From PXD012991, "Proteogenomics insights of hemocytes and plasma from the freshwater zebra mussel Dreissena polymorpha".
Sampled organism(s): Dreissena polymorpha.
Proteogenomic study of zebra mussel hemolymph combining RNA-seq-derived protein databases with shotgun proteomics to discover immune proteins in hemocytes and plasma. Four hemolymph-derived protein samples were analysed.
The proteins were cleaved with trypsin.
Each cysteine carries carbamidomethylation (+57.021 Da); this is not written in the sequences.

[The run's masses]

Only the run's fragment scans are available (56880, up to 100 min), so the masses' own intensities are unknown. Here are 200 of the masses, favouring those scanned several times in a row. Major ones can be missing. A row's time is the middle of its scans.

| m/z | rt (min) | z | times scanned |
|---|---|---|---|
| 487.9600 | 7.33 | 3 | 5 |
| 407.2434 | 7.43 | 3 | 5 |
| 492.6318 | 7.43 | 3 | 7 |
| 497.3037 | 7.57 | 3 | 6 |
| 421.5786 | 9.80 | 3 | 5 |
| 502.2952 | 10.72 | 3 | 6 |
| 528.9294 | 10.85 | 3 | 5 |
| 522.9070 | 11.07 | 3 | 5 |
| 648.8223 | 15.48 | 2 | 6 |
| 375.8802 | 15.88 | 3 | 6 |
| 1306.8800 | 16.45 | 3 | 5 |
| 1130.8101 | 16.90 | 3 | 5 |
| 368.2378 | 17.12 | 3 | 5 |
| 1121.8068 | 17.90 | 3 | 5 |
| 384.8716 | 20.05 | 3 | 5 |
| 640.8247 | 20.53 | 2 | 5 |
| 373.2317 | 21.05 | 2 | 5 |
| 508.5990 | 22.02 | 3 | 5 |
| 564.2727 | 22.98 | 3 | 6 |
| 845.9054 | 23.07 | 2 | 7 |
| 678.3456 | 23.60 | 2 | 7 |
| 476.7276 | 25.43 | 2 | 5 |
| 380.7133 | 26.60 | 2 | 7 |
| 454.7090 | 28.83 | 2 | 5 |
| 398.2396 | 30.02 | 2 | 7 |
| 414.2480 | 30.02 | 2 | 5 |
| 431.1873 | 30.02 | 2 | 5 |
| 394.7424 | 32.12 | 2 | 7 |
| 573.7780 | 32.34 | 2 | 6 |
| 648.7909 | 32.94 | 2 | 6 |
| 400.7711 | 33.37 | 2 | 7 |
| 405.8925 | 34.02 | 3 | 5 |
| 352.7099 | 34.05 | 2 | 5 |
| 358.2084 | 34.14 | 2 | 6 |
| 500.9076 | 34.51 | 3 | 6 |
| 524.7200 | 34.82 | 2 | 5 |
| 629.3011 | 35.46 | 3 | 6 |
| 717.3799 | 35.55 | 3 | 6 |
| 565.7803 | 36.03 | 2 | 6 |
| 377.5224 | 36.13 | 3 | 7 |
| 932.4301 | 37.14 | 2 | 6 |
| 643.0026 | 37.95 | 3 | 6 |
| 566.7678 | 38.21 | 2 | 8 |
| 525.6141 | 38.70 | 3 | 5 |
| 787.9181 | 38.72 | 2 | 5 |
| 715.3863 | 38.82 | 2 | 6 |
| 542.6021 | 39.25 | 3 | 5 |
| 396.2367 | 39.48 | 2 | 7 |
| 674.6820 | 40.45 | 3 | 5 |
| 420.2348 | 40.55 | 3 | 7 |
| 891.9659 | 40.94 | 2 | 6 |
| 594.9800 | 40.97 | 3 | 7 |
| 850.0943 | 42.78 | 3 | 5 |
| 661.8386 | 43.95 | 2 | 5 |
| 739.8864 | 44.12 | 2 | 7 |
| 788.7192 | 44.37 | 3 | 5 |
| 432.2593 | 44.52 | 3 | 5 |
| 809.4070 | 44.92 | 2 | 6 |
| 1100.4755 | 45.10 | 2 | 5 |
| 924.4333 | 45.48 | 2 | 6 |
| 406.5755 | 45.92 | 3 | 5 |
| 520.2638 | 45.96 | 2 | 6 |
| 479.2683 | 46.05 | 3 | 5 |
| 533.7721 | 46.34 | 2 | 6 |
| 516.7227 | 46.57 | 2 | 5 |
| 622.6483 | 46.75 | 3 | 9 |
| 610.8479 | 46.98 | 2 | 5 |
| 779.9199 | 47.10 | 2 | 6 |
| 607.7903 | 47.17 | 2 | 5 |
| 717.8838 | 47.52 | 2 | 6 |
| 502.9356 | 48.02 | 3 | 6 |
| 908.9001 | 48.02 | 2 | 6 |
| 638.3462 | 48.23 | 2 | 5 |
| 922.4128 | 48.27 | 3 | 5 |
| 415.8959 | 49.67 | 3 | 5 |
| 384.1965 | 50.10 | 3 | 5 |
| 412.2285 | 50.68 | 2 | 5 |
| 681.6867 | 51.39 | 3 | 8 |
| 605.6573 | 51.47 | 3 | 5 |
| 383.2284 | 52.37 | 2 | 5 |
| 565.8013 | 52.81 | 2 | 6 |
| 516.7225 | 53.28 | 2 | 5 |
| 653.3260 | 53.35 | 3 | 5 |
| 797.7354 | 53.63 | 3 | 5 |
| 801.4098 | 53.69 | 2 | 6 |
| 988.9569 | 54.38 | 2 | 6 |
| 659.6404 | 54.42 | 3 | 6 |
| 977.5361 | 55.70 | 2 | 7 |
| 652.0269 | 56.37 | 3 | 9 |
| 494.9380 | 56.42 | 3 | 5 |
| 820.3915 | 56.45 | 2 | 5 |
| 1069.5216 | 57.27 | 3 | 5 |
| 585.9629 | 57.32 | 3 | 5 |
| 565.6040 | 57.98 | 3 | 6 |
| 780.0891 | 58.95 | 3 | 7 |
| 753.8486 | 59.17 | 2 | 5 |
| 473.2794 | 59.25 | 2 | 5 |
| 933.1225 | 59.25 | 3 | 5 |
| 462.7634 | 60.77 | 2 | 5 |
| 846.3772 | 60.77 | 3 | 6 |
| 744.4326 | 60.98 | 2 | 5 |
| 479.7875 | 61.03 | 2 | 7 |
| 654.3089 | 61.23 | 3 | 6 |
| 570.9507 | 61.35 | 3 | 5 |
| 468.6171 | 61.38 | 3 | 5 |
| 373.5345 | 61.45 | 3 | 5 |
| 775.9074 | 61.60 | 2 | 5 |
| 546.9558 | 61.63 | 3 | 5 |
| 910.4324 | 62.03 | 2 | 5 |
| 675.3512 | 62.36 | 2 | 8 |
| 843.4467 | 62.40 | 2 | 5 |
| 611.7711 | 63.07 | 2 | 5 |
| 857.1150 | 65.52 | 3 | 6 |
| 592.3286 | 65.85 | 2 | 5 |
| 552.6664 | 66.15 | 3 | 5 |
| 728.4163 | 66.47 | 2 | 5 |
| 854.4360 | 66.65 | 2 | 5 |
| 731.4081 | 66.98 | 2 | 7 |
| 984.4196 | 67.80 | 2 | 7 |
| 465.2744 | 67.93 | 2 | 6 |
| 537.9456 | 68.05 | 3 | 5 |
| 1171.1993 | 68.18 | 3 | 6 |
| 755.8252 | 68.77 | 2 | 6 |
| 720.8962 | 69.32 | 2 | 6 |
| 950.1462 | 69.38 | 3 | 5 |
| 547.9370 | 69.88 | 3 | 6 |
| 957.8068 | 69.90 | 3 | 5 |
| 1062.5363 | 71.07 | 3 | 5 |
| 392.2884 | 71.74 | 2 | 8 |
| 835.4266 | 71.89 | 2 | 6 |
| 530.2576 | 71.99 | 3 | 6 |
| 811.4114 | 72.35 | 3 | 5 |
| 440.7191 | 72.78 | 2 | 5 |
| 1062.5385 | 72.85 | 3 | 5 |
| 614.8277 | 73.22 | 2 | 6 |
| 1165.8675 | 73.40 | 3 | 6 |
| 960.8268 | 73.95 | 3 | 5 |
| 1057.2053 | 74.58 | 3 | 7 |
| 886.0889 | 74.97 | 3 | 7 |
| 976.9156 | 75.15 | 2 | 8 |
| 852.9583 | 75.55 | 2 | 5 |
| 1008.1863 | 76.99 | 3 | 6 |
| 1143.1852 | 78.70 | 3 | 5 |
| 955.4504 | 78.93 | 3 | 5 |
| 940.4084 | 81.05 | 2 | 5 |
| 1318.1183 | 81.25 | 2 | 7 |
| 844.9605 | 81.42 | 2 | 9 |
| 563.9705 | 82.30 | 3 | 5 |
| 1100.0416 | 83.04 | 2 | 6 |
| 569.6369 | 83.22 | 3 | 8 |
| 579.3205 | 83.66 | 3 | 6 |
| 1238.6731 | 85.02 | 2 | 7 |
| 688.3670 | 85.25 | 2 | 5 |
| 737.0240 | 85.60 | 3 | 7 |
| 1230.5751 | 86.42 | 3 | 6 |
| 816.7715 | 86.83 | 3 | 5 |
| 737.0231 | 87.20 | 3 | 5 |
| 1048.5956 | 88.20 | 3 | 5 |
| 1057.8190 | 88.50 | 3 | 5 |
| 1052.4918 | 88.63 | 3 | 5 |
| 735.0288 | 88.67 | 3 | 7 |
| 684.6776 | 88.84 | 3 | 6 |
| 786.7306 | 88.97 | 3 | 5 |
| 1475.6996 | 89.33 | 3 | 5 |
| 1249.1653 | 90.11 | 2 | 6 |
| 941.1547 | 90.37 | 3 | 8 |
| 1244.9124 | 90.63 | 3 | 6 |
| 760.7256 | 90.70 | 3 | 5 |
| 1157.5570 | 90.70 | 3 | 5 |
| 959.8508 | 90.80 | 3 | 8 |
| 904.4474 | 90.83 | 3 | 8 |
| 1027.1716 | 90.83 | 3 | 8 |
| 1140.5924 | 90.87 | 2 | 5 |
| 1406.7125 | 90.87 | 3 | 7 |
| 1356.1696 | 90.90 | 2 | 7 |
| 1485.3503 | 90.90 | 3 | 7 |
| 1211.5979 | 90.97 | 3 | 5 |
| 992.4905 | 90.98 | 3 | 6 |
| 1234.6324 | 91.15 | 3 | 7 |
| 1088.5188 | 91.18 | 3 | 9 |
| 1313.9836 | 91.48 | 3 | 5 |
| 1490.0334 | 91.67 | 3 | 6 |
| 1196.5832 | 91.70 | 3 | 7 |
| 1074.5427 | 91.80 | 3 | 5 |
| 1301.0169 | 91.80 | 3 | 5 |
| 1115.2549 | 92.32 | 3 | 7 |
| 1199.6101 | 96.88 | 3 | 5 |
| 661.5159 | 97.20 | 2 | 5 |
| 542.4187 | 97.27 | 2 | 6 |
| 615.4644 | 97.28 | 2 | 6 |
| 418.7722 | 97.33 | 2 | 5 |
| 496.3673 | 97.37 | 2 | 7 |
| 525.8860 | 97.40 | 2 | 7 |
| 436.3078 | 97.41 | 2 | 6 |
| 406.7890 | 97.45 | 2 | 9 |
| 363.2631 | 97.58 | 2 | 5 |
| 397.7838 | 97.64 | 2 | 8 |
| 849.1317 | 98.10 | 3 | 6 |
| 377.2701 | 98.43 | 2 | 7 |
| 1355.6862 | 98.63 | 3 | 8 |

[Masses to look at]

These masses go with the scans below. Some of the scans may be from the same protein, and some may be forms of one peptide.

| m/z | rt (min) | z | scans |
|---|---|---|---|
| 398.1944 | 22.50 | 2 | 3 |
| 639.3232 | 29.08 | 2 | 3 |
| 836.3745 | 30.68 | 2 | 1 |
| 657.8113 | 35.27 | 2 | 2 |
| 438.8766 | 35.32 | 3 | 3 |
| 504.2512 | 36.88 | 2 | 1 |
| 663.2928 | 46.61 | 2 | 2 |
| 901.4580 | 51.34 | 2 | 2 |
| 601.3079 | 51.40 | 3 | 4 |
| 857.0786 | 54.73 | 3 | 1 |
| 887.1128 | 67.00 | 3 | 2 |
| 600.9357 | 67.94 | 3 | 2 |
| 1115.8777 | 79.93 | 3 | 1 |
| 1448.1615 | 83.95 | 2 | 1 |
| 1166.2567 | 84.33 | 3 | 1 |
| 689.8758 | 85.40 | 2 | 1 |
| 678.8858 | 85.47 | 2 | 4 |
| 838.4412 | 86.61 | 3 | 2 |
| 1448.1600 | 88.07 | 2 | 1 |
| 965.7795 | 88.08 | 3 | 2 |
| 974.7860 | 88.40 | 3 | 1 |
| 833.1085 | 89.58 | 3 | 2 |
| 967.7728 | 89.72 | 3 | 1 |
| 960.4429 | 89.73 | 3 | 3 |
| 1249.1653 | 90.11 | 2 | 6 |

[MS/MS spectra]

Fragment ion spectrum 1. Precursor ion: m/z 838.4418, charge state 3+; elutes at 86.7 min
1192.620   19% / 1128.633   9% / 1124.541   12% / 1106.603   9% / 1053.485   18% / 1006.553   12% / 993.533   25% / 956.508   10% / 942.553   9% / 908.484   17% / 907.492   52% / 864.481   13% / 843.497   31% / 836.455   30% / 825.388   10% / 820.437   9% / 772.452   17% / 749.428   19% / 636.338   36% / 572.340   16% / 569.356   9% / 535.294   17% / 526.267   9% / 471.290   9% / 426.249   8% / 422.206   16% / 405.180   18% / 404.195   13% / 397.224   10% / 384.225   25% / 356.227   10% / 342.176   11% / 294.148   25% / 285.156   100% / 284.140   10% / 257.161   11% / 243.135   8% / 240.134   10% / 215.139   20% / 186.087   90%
Best hit: ANVVGPWIENQLDAVASITIQM(ox)K
Estimated confidence: 99%
Annotated peaks: 186.087 [b2], 215.139 [int IT], 243.135 [int IE], 257.161 [a3], 284.140 [int PW], 285.156 [b3], 294.148 [y2], 356.227 [a4], 384.225 [b4], 397.224 [int PWI], 404.195 [y3-H2O], 405.180 [y3-NH3], 422.206 [y3], 471.290 [y4-CH4SO], 526.267 [int PWIE], 535.294 [y4], 572.340 [y5-CH4SO], 636.338 [y5], 749.428 [y6], 772.452 [y7-CH4SO], 820.437 [b8-NH3], 836.455 [y7], 843.497 [y8-CH4SO], 907.492 [y8], 1006.553 [y9], 1128.633 [y11-CH4SO], 1192.620 [y11]

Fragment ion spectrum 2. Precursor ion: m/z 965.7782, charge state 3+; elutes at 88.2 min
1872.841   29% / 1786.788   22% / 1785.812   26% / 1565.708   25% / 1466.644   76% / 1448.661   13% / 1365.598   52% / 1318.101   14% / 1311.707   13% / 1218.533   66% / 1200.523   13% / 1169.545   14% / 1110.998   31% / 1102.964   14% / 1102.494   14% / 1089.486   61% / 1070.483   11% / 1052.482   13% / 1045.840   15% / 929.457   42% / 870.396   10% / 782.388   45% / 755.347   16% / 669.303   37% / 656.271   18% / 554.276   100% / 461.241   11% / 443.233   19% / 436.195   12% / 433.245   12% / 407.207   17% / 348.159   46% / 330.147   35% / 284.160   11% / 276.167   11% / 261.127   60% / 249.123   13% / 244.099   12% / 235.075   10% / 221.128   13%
Best hit: IM(ox)SIVDPNHSGYVTFECFLDFMTR
Estimated confidence: 99%
Annotated peaks: 221.128 [int TF-CO], 235.075 [int M(ox)S], 249.123 [int TF], 261.127 [b2], 276.167 [y2], 284.160 [b3-CH4SO], 330.147 [b3-H2O], 348.159 [b3], 407.207 [y3], 433.245 [a4], 436.195 [int PNHS], 443.233 [b4-H2O], 461.241 [b4], 554.276 [y4], 669.303 [y5], 782.388 [y6], 929.457 [y7], 1089.486 [y8], 1102.494 [y18-NH3 2+], 1110.998 [y18 2+], 1200.523 [y9-H2O], 1218.533 [y9], 1318.101 [y22 2+], 1365.598 [y10], 1466.644 [y11], 1565.708 [y12], 1785.812 [y14], 1872.841 [y15]

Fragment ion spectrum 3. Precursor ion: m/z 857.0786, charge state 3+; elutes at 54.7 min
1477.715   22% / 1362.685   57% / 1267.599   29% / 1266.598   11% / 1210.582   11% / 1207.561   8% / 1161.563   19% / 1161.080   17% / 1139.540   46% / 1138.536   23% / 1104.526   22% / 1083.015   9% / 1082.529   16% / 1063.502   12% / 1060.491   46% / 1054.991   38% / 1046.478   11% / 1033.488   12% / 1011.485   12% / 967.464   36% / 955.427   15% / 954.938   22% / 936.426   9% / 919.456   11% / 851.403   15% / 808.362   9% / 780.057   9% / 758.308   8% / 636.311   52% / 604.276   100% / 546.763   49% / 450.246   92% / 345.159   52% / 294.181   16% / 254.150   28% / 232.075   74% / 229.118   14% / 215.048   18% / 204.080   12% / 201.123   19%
Best hit: ACLVSLGYNIRDDRQGDADFQR
Estimated confidence: 90%
Annotated peaks: 201.123 [int SL], 204.080 [a2], 232.075 [b2], 345.159 [b3], 450.246 [y3], 546.763 [y9 2+], 604.276 [y10 2+], 636.311 [y5], 780.057 [y20 3+], 808.362 [y7], 851.403 [prec-NH3 3+], 936.426 [y8], 954.938 [y16-NH3 2+], 967.464 [b17 2+], 1054.991 [y18-NH3 2+], 1060.491 [b19 2+], 1063.502 [y18 2+], 1104.526 [y19-NH3 2+], 1362.685 [b12], 1477.715 [b13]

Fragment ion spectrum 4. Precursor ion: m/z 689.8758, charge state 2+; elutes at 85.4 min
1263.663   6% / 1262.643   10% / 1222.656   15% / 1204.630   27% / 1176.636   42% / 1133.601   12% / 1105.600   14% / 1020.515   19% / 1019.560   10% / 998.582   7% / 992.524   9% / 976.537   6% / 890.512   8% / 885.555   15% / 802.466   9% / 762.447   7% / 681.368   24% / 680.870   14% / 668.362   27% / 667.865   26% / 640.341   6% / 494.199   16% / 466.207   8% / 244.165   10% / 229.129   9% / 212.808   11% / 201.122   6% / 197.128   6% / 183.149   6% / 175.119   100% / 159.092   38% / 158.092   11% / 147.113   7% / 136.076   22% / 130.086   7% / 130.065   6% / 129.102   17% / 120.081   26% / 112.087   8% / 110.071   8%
Best hit: VGWEQLLTAIAR plus a sodium ion in place of a proton (+21.982 Da), site not determined
Estimated confidence: 90%
Annotated peaks: 112.087 [imm R-NH3], 129.102 [a2], 158.092 [y1-NH3], 159.092 [imm W], 175.119 [y1], 229.129 [y2-NH3], 466.207 [a4], 494.199 [b4], 640.341 [y11 2+], 680.870 [prec-H2O 2+], 681.368 [prec-NH3 2+], 885.555 [y8], 992.524 [a9], 1019.560 [y9-NH3], 1020.515 [b9], 1105.600 [a10], 1133.601 [b10], 1176.636 [a11], 1204.630 [b11], 1222.656 [y10], 1262.643 [y11-NH3]

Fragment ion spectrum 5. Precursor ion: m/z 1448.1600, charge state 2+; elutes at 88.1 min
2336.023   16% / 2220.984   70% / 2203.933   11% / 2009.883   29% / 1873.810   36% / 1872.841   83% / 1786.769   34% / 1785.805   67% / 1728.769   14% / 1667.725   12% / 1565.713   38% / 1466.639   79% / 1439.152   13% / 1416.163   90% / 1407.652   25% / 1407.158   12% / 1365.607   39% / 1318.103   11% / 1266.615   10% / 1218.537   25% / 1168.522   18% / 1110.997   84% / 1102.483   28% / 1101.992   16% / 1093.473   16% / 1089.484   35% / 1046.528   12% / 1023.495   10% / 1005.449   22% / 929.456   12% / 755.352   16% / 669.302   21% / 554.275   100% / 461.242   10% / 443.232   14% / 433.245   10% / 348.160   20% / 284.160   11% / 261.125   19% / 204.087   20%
The same neutral mass as scan 2, at another charge and at about the same time. Shared peaks include that scan's y9, y10, y11, y12, y14, y15, y18 2+ and y22 2+.
Best hit: IM(ox)SIVDPNHSGYVTFECFLDFMTR
Estimated confidence: 99%
Annotated peaks: 261.125 [b2], 284.160 [b3-CH4SO], 348.160 [b3], 433.245 [a4], 443.232 [b4-H2O], 461.242 [b4], 554.275 [y4], 669.302 [y5], 929.456 [y7], 1005.449 [y16 2+], 1023.495 [b9], 1046.528 [b10-CH4SO], 1089.484 [y8], 1101.992 [y18-H2O 2+], 1102.483 [y18-NH3 2+], 1110.997 [y18 2+], 1168.522 [y19 2+], 1218.537 [y9], 1266.615 [b12-CH4SO], 1318.103 [y22 2+], 1365.607 [y10], 1416.163 [prec-CH4SO 2+], 1439.152 [prec-H2O 2+], 1466.639 [y11], 1565.713 [y12], 1728.769 [y13], 1785.805 [y14], 1872.841 [y15], 2009.883 [y16], 2203.933 [y18-NH3], 2220.984 [y18], 2336.023 [y19]

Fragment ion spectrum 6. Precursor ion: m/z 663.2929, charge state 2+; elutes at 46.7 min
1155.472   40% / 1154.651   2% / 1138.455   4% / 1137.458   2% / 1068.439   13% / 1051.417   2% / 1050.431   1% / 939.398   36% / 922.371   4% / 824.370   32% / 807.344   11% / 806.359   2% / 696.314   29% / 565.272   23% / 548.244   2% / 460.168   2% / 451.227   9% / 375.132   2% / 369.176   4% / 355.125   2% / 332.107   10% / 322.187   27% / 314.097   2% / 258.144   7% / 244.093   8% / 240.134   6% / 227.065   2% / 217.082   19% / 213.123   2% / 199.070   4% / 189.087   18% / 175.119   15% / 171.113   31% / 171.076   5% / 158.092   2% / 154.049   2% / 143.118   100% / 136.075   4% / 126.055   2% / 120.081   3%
Best hit: GISEDQMNEFR
Estimated confidence: 99%
Annotated peaks: 120.081 [imm F], 143.118 [a2], 158.092 [y1-NH3], 171.113 [b2], 175.119 [y1], 189.087 [int SE-CO], 199.070 [int SE-H2O], 217.082 [int SE], 240.134 [b3-H2O], 244.093 [int DQ], 258.144 [b3], 314.097 [int SED-H2O], 322.187 [y2], 332.107 [int SED], 369.176 [b4-H2O], 375.132 [int DQM], 451.227 [y3], 460.168 [int SEDQ], 548.244 [y4-NH3], 565.272 [y4], 696.314 [y5], 806.359 [y6-H2O], 807.344 [y6-NH3], 824.370 [y6], 922.371 [y7-NH3], 939.398 [y7], 1050.431 [y8-H2O], 1051.417 [y8-NH3], 1068.439 [y8], 1137.458 [y9-H2O], 1138.455 [y9-NH3], 1155.472 [y9]

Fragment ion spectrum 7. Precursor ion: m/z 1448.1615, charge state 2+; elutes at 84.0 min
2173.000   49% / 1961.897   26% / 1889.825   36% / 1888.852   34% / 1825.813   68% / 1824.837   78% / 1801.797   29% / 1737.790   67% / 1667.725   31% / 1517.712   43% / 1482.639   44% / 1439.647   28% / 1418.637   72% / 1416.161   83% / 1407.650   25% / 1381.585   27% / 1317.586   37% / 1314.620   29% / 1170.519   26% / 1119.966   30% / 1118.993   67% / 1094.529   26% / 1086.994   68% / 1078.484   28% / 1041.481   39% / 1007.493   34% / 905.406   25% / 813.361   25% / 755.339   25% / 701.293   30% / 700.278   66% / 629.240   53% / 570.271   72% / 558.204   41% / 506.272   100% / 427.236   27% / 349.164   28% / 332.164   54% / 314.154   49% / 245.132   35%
Best hit: IMSIVDPNHSGYVTFECFLDFM(ox)TR
Estimated confidence: 90%
Annotated peaks: 245.132 [b2], 314.154 [b3-H2O], 332.164 [b3], 349.164 [int PNH], 427.236 [b4-H2O], 506.272 [y4-CH4SO], 570.271 [y4], 1007.493 [b9], 1041.481 [y8-CH4SO], 1086.994 [y18-CH4SO 2+], 1094.529 [b10], 1118.993 [y18 2+], 1170.519 [y9-CH4SO], 1314.620 [b12], 1317.586 [y22-NH3 2+], 1381.585 [y10], 1416.161 [prec-CH4SO 2+], 1418.637 [y11-CH4SO], 1439.647 [prec-NH3 2+], 1482.639 [y11], 1517.712 [y12-CH4SO], 1737.790 [y14-CH4SO], 1801.797 [y14], 1824.837 [y15-CH4SO], 1961.897 [y16-CH4SO]

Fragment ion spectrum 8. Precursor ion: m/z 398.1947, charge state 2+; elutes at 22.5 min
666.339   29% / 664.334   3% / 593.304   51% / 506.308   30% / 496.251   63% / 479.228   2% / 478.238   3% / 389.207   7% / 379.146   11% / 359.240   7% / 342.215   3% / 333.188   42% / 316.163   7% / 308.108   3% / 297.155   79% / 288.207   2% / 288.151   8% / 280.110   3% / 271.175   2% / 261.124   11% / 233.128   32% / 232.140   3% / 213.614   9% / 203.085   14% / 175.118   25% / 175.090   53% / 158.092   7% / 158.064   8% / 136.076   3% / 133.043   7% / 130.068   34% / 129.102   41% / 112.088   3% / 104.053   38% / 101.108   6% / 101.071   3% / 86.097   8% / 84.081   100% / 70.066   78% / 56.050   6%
Best hit: MAPYTGR
Estimated confidence: 99%
Annotated peaks: 70.066 [imm P], 104.053 [imm M], 112.088 [imm R-NH3], 136.076 [imm Y], 158.092 [y1-NH3], 175.090 [a2], 175.118 [y1], 203.085 [b2], 232.140 [y2], 233.128 [int PY-CO], 261.124 [int PY], 288.151 [y5-H2O 2+], 297.155 [y5 2+], 316.163 [y3-NH3], 333.188 [y3], 478.238 [y4-H2O], 479.228 [y4-NH3], 496.251 [y4], 593.304 [y5], 664.334 [y6]

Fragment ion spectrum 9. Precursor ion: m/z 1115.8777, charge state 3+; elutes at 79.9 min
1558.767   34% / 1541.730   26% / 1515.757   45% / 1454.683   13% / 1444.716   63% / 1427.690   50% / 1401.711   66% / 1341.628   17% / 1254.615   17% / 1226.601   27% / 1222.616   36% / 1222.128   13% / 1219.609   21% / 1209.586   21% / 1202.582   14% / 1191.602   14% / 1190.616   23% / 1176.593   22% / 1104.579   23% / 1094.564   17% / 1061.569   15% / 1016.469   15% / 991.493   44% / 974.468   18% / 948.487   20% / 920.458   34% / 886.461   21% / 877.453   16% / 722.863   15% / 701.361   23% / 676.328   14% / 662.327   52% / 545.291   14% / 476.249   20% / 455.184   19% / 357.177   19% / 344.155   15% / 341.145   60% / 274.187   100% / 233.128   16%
Best hit: LSSSIGINNPENPYTTVNPQDIASK(carb)WSDVR
Estimated confidence: 40%
Annotated peaks: 274.187 [y2], 341.145 [int NPE], 357.177 [b4-H2O], 476.249 [y4], 545.291 [b6], 662.327 [y5], 676.328 [int PYTTVN], 722.863 [y12 2+], 886.461 [b9], 920.458 [y7], 974.468 [y8-NH3], 991.493 [y8], 1104.579 [y9], 1202.582 [y10-NH3], 1219.609 [y10], 1226.601 [b12], 1427.690 [y12-NH3], 1444.716 [y12], 1541.730 [y13-NH3], 1558.767 [y13]

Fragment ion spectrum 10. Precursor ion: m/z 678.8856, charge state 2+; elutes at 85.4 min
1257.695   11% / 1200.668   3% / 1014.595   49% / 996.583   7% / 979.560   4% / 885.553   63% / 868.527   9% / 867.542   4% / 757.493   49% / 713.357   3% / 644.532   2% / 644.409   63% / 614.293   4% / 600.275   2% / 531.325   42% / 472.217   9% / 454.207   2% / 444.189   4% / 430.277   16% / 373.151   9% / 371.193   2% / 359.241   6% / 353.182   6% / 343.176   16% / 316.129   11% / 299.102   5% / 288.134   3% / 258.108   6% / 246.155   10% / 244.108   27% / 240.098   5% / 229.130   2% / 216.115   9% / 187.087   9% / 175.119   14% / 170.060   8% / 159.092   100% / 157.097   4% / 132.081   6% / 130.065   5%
Compared with scan 4, the neutral mass is about 21.98 Da lighter. Shared peaks include that scan's y1 and y8. Moved by the same mass: that scan's b4 to 472.217, y10 to 1200.668.
Best hit: VGWEQLLTAIAR
Estimated confidence: 99%
Annotated peaks: 157.097 [b2], 159.092 [imm W], 175.119 [y1], 216.115 [int GW-CO], 229.130 [y2-NH3], 240.098 [int EQ-H2O], 244.108 [int GW], 246.155 [y2], 258.108 [int EQ], 288.134 [int WE-CO], 316.129 [int WE], 343.176 [b3], 353.182 [int EQL-H2O], 359.241 [y3], 371.193 [int EQL], 373.151 [int GWE], 430.277 [y4], 444.189 [int WEQ], 454.207 [b4-H2O], 472.217 [b4], 531.325 [y5], 600.275 [b5], 644.409 [y6], 713.357 [b6], 757.493 [y7], 867.542 [y8-H2O], 868.527 [y8-NH3], 885.553 [y8], 996.583 [y9-H2O], 1014.595 [y9], 1200.668 [y10], 1257.695 [y11]

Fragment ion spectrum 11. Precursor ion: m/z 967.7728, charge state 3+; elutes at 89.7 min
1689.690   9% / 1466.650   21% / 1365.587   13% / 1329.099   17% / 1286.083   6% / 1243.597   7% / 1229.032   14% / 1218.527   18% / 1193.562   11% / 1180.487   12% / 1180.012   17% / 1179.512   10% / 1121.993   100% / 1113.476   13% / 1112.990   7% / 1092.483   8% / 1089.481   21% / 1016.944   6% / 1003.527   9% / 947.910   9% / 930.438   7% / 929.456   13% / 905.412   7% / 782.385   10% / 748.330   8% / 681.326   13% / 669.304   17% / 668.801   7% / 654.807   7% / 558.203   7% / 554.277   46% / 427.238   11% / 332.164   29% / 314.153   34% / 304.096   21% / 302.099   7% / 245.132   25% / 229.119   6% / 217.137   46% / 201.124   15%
Against scan 2, the neutral mass is about 5.98 Da heavier. Shared peaks include scan 2's y4, y5, y6, y7, y8, y9, y10 and y11.
Best hit: IMSIVDPNHSGYVTFECFLDFMTR and a sodium ion in place of a proton (+21.982 Da), position not fixed by the fragments
Estimated confidence: 90%
Annotated peaks: 201.124 [int SI], 217.137 [a2], 229.119 [int LD], 245.132 [b2], 314.153 [b3-H2O], 332.164 [b3], 427.238 [b4-H2O], 554.277 [y4], 668.801 [b12 2+], 669.304 [y5], 681.326 [b6], 782.385 [y6], 929.456 [y7], 1089.481 [y8], 1179.512 [y19 2+], 1180.012 [y19 2+ isotope], 1218.527 [y9], 1229.032 [y20 2+], 1329.099 [y22 2+], 1365.587 [y10], 1466.650 [y11]

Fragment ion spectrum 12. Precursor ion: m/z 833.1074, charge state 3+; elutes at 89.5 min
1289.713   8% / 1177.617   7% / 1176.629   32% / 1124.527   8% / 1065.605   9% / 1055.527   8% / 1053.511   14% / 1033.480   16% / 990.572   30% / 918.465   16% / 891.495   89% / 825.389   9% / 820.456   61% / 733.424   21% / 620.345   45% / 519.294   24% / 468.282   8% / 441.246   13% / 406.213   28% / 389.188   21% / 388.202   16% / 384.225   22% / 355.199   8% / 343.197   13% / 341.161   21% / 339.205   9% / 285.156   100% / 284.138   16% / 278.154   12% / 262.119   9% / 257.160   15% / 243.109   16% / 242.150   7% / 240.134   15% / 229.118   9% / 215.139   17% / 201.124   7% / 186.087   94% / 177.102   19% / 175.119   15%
Compared with scan 1, this peptide measures about 16.00 Da lighter. Shared peaks include that scan's b2, b3 and b4. Moved by the same mass: scan 1's y3 to 406.213, y4 to 519.294, y5 to 620.345, y6 to 733.424, y7 to 820.456.
Best hit: ANVVGPWIENQLDAVASITIQMK
Estimated confidence: 99%
Annotated peaks: 186.087 [b2], 201.124 [int SI], 215.139 [int IT], 229.118 [int LD], 242.150 [int QL], 243.109 [int NQ], 257.160 [a3], 278.154 [y2], 284.138 [int PW], 285.156 [b3], 341.161 [int GPW], 343.197 [int TIQ], 384.225 [b4], 388.202 [y3-H2O], 389.188 [y3-NH3], 406.213 [y3], 441.246 [b5], 519.294 [y4], 620.345 [y5], 733.424 [y6], 820.456 [y7], 891.495 [y8], 990.572 [y9], 1176.629 [y11], 1289.713 [y12]

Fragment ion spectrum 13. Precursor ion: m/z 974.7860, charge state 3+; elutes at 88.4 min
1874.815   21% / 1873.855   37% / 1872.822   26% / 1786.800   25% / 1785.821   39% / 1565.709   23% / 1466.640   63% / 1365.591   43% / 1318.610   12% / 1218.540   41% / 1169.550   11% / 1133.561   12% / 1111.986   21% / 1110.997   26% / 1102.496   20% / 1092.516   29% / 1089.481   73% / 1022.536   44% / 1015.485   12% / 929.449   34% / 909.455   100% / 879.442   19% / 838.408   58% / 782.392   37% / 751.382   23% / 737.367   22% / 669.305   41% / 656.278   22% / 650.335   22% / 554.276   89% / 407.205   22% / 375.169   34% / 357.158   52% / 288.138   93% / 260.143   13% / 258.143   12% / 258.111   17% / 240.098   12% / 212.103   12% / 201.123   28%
Against scan 11, the neutral mass is about 21.04 Da heavier. Recurring here: that scan's y4, y5, y6, y7, y8, y9, y10 and y11.
Best hit: (carb)-IMSIVDPNHSGYVTFECFLDFMTR
Estimated confidence: 80%
Annotated peaks: 201.123 [int SI], 212.103 [int PN], 260.143 [a2], 288.138 [b2], 357.158 [b3-H2O], 375.169 [b3], 407.205 [y3], 554.276 [y4], 656.278 [int PNHSGY], 669.305 [y5], 782.392 [y6], 929.449 [y7], 1089.481 [y8], 1102.496 [y18-NH3 2+], 1110.997 [y18 2+], 1218.540 [y9], 1365.591 [y10], 1466.640 [y11], 1565.709 [y12], 1785.821 [y14], 1872.822 [y15]

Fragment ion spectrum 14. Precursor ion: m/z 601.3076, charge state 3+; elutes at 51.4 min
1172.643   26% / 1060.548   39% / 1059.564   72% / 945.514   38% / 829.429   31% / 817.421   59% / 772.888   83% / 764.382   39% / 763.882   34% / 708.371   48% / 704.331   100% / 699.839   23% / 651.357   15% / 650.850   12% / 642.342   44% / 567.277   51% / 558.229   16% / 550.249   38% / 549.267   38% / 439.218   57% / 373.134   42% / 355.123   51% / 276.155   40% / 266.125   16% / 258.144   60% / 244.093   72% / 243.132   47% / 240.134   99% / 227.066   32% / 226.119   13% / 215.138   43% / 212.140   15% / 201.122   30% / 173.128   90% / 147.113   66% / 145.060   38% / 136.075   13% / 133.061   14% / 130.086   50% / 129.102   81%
Best hit: GSLEDQLNKLHQYEK
Estimated confidence: 99%
Annotated peaks: 129.102 [y1-H2O], 130.086 [y1-NH3], 136.075 [imm Y], 145.060 [b2], 147.113 [y1], 173.128 [int SL-CO], 201.122 [int SL], 215.138 [int LE-CO], 240.134 [b3-H2O], 243.132 [int LE], 244.093 [int DQ], 258.144 [b3], 266.125 [int HQ], 276.155 [y2], 355.123 [int EDQ-H2O], 373.134 [int EDQ], 439.218 [y3], 549.267 [y4-H2O], 550.249 [y4-NH3], 558.229 [int HQYE], 567.277 [y4], 642.342 [y10-NH3 2+], 650.850 [y10 2+], 651.357 [y10 2+ isotope], 704.331 [y5], 708.371 [y11 2+], 763.882 [b13 2+], 764.382 [b13 2+ isotope], 772.888 [y12 2+], 817.421 [y6], 829.429 [y13 2+], 945.514 [y7], 1059.564 [y8], 1172.643 [y9]

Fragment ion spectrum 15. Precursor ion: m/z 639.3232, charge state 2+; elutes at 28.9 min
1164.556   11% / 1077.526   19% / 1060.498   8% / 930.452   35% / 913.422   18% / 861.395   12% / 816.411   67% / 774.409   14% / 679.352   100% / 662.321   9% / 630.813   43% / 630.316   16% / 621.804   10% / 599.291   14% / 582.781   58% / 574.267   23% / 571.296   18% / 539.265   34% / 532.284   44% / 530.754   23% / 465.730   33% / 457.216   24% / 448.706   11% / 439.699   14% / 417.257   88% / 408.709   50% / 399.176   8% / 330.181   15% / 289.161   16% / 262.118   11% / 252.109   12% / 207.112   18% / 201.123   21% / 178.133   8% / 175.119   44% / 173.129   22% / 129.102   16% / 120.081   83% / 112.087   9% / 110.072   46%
Best hit: LSFNHFDKNR
Estimated confidence: 99%
Annotated peaks: 110.072 [imm H], 112.087 [imm R-NH3], 120.081 [imm F], 173.129 [a2], 175.119 [y1], 201.123 [b2], 252.109 [int NH], 262.118 [int FN], 289.161 [y2], 330.181 [b3-H2O], 399.176 [int FNH], 408.709 [y6 2+], 417.257 [y3], 457.216 [y7-NH3 2+], 465.730 [y7 2+], 530.754 [y8-NH3 2+], 532.284 [y4], 539.265 [y8 2+], 571.296 [a5], 574.267 [y9-NH3 2+], 582.781 [y9 2+], 599.291 [b5], 630.316 [prec-H2O 2+], 630.813 [prec-NH3 2+], 662.321 [y5-NH3], 679.352 [y5], 816.411 [y6], 861.395 [b7], 913.422 [y7-NH3], 930.452 [y7], 1060.498 [y8-NH3], 1077.526 [y8], 1164.556 [y9]

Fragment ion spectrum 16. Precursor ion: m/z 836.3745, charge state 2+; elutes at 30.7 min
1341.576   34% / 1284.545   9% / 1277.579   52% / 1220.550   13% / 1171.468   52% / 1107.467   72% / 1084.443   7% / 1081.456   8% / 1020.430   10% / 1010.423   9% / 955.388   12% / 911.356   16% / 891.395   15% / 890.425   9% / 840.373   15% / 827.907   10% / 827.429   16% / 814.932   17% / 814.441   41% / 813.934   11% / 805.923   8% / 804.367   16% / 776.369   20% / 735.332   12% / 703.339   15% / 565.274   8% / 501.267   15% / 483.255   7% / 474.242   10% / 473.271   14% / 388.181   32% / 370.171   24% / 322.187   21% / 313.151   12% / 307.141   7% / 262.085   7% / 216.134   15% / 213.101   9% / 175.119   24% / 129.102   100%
Against scan 6, this peptide measures about 346.16 Da heavier. Shared peaks include that scan's y1, y2 and y4.
Best hit: DSKGISEDQM(ox)NEFR
Estimated confidence: 90%
Annotated peaks: 175.119 [y1], 216.134 [int SK], 262.085 [int M(ox)N], 313.151 [b3-H2O], 322.187 [y2], 370.171 [b4-H2O], 388.181 [b4], 473.271 [a5], 483.255 [b5-H2O], 501.267 [b5], 565.274 [y4], 703.339 [y12-CH4SO 2+], 735.332 [y12 2+], 776.369 [y6-CH4SO], 804.367 [prec-CH4SO 2+], 840.373 [y6], 891.395 [y7-CH4SO], 955.388 [y7], 1084.443 [y8], 1107.467 [b10], 1171.468 [y9], 1220.550 [y10-CH4SO], 1277.579 [y11-CH4SO], 1284.545 [y10], 1341.576 [y11]

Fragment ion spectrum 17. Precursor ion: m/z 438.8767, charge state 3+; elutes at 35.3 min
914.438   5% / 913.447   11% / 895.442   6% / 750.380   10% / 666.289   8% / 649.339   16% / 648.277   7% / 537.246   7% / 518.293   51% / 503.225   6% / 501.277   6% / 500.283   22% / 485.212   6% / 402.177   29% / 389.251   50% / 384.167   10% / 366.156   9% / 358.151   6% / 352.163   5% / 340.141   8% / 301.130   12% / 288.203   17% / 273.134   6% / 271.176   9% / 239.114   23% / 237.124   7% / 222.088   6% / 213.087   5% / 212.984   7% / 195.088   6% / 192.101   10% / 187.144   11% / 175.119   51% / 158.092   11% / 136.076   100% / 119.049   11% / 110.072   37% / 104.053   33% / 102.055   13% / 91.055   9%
Best hit: YTHYTMETLR
Estimated confidence: 99%
Annotated peaks: 102.055 [imm E], 104.053 [imm M], 110.072 [imm H], 136.076 [imm Y], 158.092 [y1-NH3], 175.119 [y1], 237.124 [a2], 239.114 [int TH], 271.176 [y2-NH3], 273.134 [int HY-CO], 288.203 [y2], 301.130 [int HY], 384.167 [b3-H2O], 389.251 [y3], 402.177 [b3], 500.283 [y4-H2O], 503.225 [int THYT], 518.293 [y4], 648.277 [b5-H2O], 649.339 [y5], 666.289 [b5], 750.380 [y6], 895.442 [y7-H2O], 913.447 [y7]

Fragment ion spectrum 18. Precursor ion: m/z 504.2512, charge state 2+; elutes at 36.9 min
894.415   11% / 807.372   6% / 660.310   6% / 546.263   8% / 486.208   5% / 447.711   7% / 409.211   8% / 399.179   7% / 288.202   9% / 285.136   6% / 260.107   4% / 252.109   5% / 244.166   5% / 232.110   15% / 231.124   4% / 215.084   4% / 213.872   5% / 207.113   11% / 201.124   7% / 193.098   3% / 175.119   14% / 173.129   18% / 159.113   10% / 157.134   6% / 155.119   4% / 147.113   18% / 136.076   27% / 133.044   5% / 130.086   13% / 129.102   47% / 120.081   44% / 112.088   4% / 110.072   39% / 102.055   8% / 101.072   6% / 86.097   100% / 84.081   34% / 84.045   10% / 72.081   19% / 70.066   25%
Relative to scan 15, the neutral mass is about 270.14 Da lighter. Recurring here: that scan's b2. Shifted by that mass: that scan's y3 to 147.113 (y1 here), y5 to 409.211 (y3 here), y6 to 546.263 (y4 here), y7 to 660.310 (y5 here), y8 to 807.372 (y6 here).
Best hit: LSFNHFDK
Estimated confidence: 99%
Annotated peaks: 84.081 [imm K-NH3], 86.097 [imm L/I], 110.072 [imm H], 120.081 [imm F], 129.102 [y1-H2O], 130.086 [y1-NH3], 147.113 [y1], 173.129 [a2], 201.124 [b2], 252.109 [int NH], 285.136 [int HF], 399.179 [int FNH], 409.211 [y3], 447.711 [y7 2+], 486.208 [int SFNH], 546.263 [y4], 660.310 [y5], 807.372 [y6], 894.415 [y7]

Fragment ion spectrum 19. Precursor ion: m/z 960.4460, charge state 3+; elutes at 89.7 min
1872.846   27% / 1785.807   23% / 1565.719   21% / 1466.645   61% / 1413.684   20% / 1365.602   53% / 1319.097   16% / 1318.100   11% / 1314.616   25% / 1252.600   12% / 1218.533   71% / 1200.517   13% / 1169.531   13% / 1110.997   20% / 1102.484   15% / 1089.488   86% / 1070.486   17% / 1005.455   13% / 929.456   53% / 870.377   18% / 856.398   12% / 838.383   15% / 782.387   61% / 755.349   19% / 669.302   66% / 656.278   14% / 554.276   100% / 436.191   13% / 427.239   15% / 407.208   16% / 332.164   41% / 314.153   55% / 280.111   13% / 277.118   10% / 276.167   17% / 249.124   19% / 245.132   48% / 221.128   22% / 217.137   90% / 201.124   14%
Against scan 5, this peptide measures about 15.99 Da lighter. Shared peaks include scan 5's y10, y11, y12, y14, y15, y16 2+, y18 2+ and y22 2+. Moved by the same mass: that scan's b2 to 245.132, b3 to 332.164.
Best hit: IMSIVDPNHSGYVTFECFLDFMTR
Estimated confidence: 99%
Annotated peaks: 201.124 [int SI], 217.137 [a2], 221.128 [int TF-CO], 245.132 [b2], 249.124 [int TF], 276.167 [y2], 277.118 [int FE], 314.153 [b3-H2O], 332.164 [b3], 407.208 [y3], 427.239 [b4-H2O], 436.191 [int PNHS], 554.276 [y4], 656.278 [int PNHSGY], 669.302 [y5], 782.387 [y6], 929.456 [y7], 1005.455 [y16 2+], 1089.488 [y8], 1102.484 [y18-NH3 2+], 1110.997 [y18 2+], 1200.517 [y9-H2O], 1218.533 [y9], 1314.616 [b12], 1318.100 [y22 2+], 1365.602 [y10], 1413.684 [b13], 1466.645 [y11], 1565.719 [y12], 1785.807 [y14], 1872.846 [y15]

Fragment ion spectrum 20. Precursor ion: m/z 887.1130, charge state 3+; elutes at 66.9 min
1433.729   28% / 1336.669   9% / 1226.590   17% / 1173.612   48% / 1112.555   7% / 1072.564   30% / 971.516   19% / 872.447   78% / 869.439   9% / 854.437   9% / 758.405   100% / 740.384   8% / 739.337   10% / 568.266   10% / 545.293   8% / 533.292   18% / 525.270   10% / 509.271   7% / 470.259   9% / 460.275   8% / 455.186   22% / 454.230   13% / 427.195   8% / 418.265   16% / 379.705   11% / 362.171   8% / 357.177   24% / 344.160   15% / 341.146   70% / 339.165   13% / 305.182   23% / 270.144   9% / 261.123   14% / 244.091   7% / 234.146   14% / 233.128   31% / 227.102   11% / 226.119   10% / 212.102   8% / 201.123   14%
Best hit: LSSSIGINNPENPYTTVNPQDIASK
Estimated confidence: 99%
Annotated peaks: 201.123 [b2], 212.102 [int NP], 226.119 [int PQ], 227.102 [int PE], 233.128 [int PY-CO], 234.146 [y2], 244.091 [int EN], 261.123 [int PY], 270.144 [b3-H2O], 305.182 [y3], 341.146 [int NPE], 344.160 [int PYT-H2O], 357.177 [b4-H2O], 362.171 [int PYT], 379.705 [y7 2+], 418.265 [y4], 454.230 [int PQDI], 455.186 [int NNPE], 470.259 [b5-H2O], 525.270 [int PQDIA], 533.292 [y5], 545.293 [b6], 758.405 [y7], 854.437 [y8-H2O], 869.439 [b9-NH3], 872.447 [y8], 971.516 [y9], 1072.564 [y10], 1112.555 [b11], 1173.612 [y11], 1226.590 [b12], 1336.669 [y12], 1433.729 [y13]

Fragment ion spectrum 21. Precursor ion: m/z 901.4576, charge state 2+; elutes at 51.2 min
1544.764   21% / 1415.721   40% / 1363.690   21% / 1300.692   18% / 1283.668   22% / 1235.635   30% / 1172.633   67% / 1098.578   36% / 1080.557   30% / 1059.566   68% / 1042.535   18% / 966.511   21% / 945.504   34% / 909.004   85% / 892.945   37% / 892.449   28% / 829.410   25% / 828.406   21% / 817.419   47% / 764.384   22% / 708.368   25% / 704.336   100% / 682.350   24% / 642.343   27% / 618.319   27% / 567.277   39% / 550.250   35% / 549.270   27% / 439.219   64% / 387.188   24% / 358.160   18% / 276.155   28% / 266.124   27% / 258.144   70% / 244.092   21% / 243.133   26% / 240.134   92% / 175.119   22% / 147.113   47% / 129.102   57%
Same neutral mass as scan 14, at another charge and at about the same time. The peaks in common include that scan's y3, y4, y5, y6, y7, y8, y9 and y11 2+.
Best hit: GSLEDQLNKLHQYEK
Estimated confidence: 99%
Annotated peaks: 129.102 [y1-H2O], 147.113 [y1], 240.134 [b3-H2O], 243.133 [int LE], 244.092 [int DQ], 258.144 [b3], 266.124 [int HQ], 276.155 [y2], 358.160 [int LED], 387.188 [b4], 439.219 [y3], 549.270 [y4-H2O], 550.250 [y4-NH3], 567.277 [y4], 618.319 [b11 2+], 642.343 [y10-NH3 2+], 682.350 [b12 2+], 704.336 [y5], 708.368 [y11 2+], 764.384 [y12-NH3 2+], 817.419 [y6], 828.406 [b14 2+], 892.449 [prec-H2O 2+], 892.945 [prec-NH3 2+], 945.504 [y7], 1042.535 [y8-NH3], 1059.566 [y8], 1080.557 [b10-H2O], 1098.578 [b10], 1172.633 [y9], 1235.635 [b11], 1283.668 [y10-NH3], 1300.692 [y10], 1363.690 [b12], 1415.721 [y11], 1544.764 [y12]

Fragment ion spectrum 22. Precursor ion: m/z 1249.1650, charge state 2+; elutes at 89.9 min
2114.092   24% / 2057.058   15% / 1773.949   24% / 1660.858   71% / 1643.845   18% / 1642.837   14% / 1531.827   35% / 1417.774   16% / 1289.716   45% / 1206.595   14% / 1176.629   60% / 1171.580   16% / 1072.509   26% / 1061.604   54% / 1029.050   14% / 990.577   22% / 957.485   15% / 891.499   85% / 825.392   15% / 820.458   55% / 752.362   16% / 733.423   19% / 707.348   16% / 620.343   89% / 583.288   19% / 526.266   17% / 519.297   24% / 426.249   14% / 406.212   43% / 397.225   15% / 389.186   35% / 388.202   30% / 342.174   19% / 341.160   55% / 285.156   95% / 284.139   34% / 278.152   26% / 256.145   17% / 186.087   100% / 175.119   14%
Same neutral mass as scan 12, in a different charge state and at about the same time. Shared peaks include scan 12's y4, y5, y6, y7, y8, y9, y11 and y12.
Best hit: ANVVGPWIENQLDAVASITIQMK
Estimated confidence: 99%
Annotated peaks: 186.087 [b2], 256.145 [int PW-CO], 278.152 [y2], 284.139 [int PW], 285.156 [b3], 341.160 [int GPW], 388.202 [y3-H2O], 389.186 [y3-NH3], 397.225 [int PWI], 406.212 [y3], 519.297 [y4], 526.266 [int PWIE], 620.343 [y5], 707.348 [b7-NH3], 733.423 [y6], 820.458 [y7], 891.499 [y8], 990.577 [y9], 1029.050 [y18 2+], 1061.604 [y10], 1176.629 [y11], 1289.716 [y12], 1417.774 [y13], 1531.827 [y14], 1642.837 [y15-H2O], 1643.845 [y15-NH3], 1660.858 [y15], 1773.949 [y16], 2057.058 [y18], 2114.092 [y19]

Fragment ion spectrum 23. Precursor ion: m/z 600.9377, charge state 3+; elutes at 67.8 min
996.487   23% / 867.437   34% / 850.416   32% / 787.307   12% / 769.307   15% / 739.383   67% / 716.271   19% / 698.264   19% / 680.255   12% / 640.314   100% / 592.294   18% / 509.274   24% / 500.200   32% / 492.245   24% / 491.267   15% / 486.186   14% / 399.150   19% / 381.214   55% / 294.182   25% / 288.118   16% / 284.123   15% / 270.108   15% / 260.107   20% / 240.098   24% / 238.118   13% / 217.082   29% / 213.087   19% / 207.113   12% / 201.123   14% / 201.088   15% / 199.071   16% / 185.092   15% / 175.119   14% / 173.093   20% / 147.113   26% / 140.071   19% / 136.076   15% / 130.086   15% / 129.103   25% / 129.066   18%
Best hit: ETADTDTAEQVMQSFK
Estimated confidence: 99%
Annotated peaks: 129.103 [y1-H2O], 130.086 [y1-NH3], 147.113 [y1], 173.093 [int TA], 199.071 [int DT-H2O], 201.088 [int AE], 213.087 [b2-H2O], 217.082 [int DT], 260.107 [int MQ], 270.108 [int TAD-H2O], 284.123 [b3-H2O], 288.118 [int TAD], 294.182 [y2], 381.214 [y3], 399.150 [b4-H2O], 491.267 [y4-H2O], 492.245 [y4-NH3], 500.200 [b5-H2O], 509.274 [y4], 640.314 [y5], 716.271 [b7-H2O], 739.383 [y6], 787.307 [b8-H2O], 850.416 [y7-NH3], 867.437 [y7], 996.487 [y8]

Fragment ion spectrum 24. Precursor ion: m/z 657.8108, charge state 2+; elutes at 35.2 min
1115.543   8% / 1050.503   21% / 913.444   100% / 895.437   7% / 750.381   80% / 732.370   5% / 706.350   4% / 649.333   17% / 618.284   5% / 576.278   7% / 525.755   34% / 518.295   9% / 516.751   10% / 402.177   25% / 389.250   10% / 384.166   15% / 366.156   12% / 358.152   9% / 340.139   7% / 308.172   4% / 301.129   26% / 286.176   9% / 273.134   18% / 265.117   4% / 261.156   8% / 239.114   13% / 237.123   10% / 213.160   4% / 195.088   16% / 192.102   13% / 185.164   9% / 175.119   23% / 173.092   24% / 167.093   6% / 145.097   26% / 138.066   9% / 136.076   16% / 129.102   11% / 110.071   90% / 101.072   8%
The same neutral mass as scan 17, in a different charge state and at about the same time. Recurring here: that scan's b3, y1, y3, y4, y5, y6 and y7.
Best hit: YTHYTMETLR
Estimated confidence: 99%
Annotated peaks: 110.071 [imm H], 136.076 [imm Y], 175.119 [y1], 237.123 [a2], 239.114 [int TH], 265.117 [b2], 273.134 [int HY-CO], 301.129 [int HY], 384.166 [b3-H2O], 389.250 [y3], 402.177 [b3], 516.751 [y8-H2O 2+], 518.295 [y4], 525.755 [y8 2+], 576.278 [y9 2+], 649.333 [y5], 732.370 [y6-H2O], 750.381 [y6], 895.437 [y7-H2O], 913.444 [y7], 1050.503 [y8]

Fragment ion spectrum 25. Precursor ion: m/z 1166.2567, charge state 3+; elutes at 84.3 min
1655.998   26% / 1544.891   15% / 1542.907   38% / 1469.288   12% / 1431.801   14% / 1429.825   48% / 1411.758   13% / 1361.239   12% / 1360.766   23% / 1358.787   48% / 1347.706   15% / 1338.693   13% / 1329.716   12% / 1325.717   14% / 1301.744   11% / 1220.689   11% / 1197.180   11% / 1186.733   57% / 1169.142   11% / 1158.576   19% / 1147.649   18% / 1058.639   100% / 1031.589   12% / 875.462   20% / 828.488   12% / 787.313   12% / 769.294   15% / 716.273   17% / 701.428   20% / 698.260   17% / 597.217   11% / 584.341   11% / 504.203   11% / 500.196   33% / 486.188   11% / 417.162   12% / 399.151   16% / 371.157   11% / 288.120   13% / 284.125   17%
Best hit: ETADTDTAEQVM(ox)QSFK(carb)ILAGDKPFITAQILR
Estimated confidence: 35%
Annotated peaks: 284.125 [b3-H2O], 288.120 [int TAD], 399.151 [b4-H2O], 417.162 [b4], 500.196 [b5-H2O], 701.428 [y6], 716.273 [b7-H2O], 787.313 [b8-H2O], 828.488 [y15 2+], 1058.639 [y9], 1186.733 [y10], 1301.744 [y11], 1358.787 [y12], 1429.825 [y13], 1542.907 [y14], 1655.998 [y15]

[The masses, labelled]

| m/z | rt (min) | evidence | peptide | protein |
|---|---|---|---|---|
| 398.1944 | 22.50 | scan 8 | MAPYTGR | F-actin cross-linking protein (A0A9D4KXE1) |
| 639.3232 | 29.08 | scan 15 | LSFNHFDKNR | F-actin cross-linking protein (A0A9D4KXE1) |
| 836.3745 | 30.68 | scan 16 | DSKGISEDQM(ox)NEFR | F-actin cross-linking protein (A0A9D4KXE1) |
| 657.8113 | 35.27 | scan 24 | YTHYTMETLR | F-actin cross-linking protein (A0A9D4KXE1) |
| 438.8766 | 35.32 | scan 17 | YTHYTMETLR | F-actin cross-linking protein (A0A9D4KXE1) |
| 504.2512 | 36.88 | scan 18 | LSFNHFDK | F-actin cross-linking protein (A0A9D4KXE1) |
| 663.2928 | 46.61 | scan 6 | GISEDQMNEFR | F-actin cross-linking protein (A0A9D4KXE1) |
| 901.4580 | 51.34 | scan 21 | GSLEDQLNKLHQYEK | F-actin cross-linking protein (A0A9D4KXE1) |
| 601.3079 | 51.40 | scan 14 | GSLEDQLNKLHQYEK | F-actin cross-linking protein (A0A9D4KXE1) |
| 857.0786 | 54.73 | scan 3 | ACLVSLGYNIRDDRQGDADFQR | F-actin cross-linking protein (A0A9D4KXE1) |
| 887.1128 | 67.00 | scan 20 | LSSSIGINNPENPYTTVNPQDIASK | F-actin cross-linking protein (A0A9D4KXE1) |
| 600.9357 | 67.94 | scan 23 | ETADTDTAEQVMQSFK | F-actin cross-linking protein (A0A9D4KXE1) |
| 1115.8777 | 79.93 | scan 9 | LSSSIGINNPENPYTTVNPQDIASK(carb)WSDVR (only a guess) | F-actin cross-linking protein (A0A9D4KXE1), if the peptide is right |
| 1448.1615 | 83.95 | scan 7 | IMSIVDPNHSGYVTFECFLDFM(ox)TR | F-actin cross-linking protein (A0A9D4KXE1) |
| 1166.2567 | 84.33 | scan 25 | ETADTDTAEQVM(ox)QSFK(carb)ILAGDKPFITAQILR (only a guess) | F-actin cross-linking protein (A0A9D4KXE1), if the peptide is right |
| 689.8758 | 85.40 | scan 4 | VGWEQLLTAIAR and a sodium ion in place of a proton (+21.982 Da), position not fixed by the fragments | F-actin cross-linking protein (A0A9D4KXE1) |
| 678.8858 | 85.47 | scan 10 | VGWEQLLTAIAR | F-actin cross-linking protein (A0A9D4KXE1) |
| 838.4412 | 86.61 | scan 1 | ANVVGPWIENQLDAVASITIQM(ox)K | F-actin cross-linking protein (A0A9D4KXE1) |
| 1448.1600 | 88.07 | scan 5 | IM(ox)SIVDPNHSGYVTFECFLDFMTR | F-actin cross-linking protein (A0A9D4KXE1) |
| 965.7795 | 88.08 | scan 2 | IM(ox)SIVDPNHSGYVTFECFLDFMTR | F-actin cross-linking protein (A0A9D4KXE1) |
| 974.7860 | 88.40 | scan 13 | (carb)-IMSIVDPNHSGYVTFECFLDFMTR (uncertain) | F-actin cross-linking protein (A0A9D4KXE1), if the peptide is right |
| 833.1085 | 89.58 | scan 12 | ANVVGPWIENQLDAVASITIQMK | F-actin cross-linking protein (A0A9D4KXE1) |
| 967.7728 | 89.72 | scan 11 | IMSIVDPNHSGYVTFECFLDFMTR + a sodium ion in place of a proton (+21.982 Da) (site open) | F-actin cross-linking protein (A0A9D4KXE1) |
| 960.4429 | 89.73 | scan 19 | IMSIVDPNHSGYVTFECFLDFMTR | F-actin cross-linking protein (A0A9D4KXE1) |
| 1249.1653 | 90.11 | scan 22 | ANVVGPWIENQLDAVASITIQMK | F-actin cross-linking protein (A0A9D4KXE1) |

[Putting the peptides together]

- Scans 1, 2, 3, 4, 5, 6, 7, 8, 10, 11, 12, 14, 15, 16, 17, 18, 19, 20, 21, 22, 23 and 24: 13 peptides of F-actin cross-linking protein (DPMN_090261, A0A9D4KXE1). These scans cover residues 577-601, 637-674, 703-724, 737-760, 771-832 and 862-868 of its 927 residues. Scans 9, 13 and 25 may belong here too.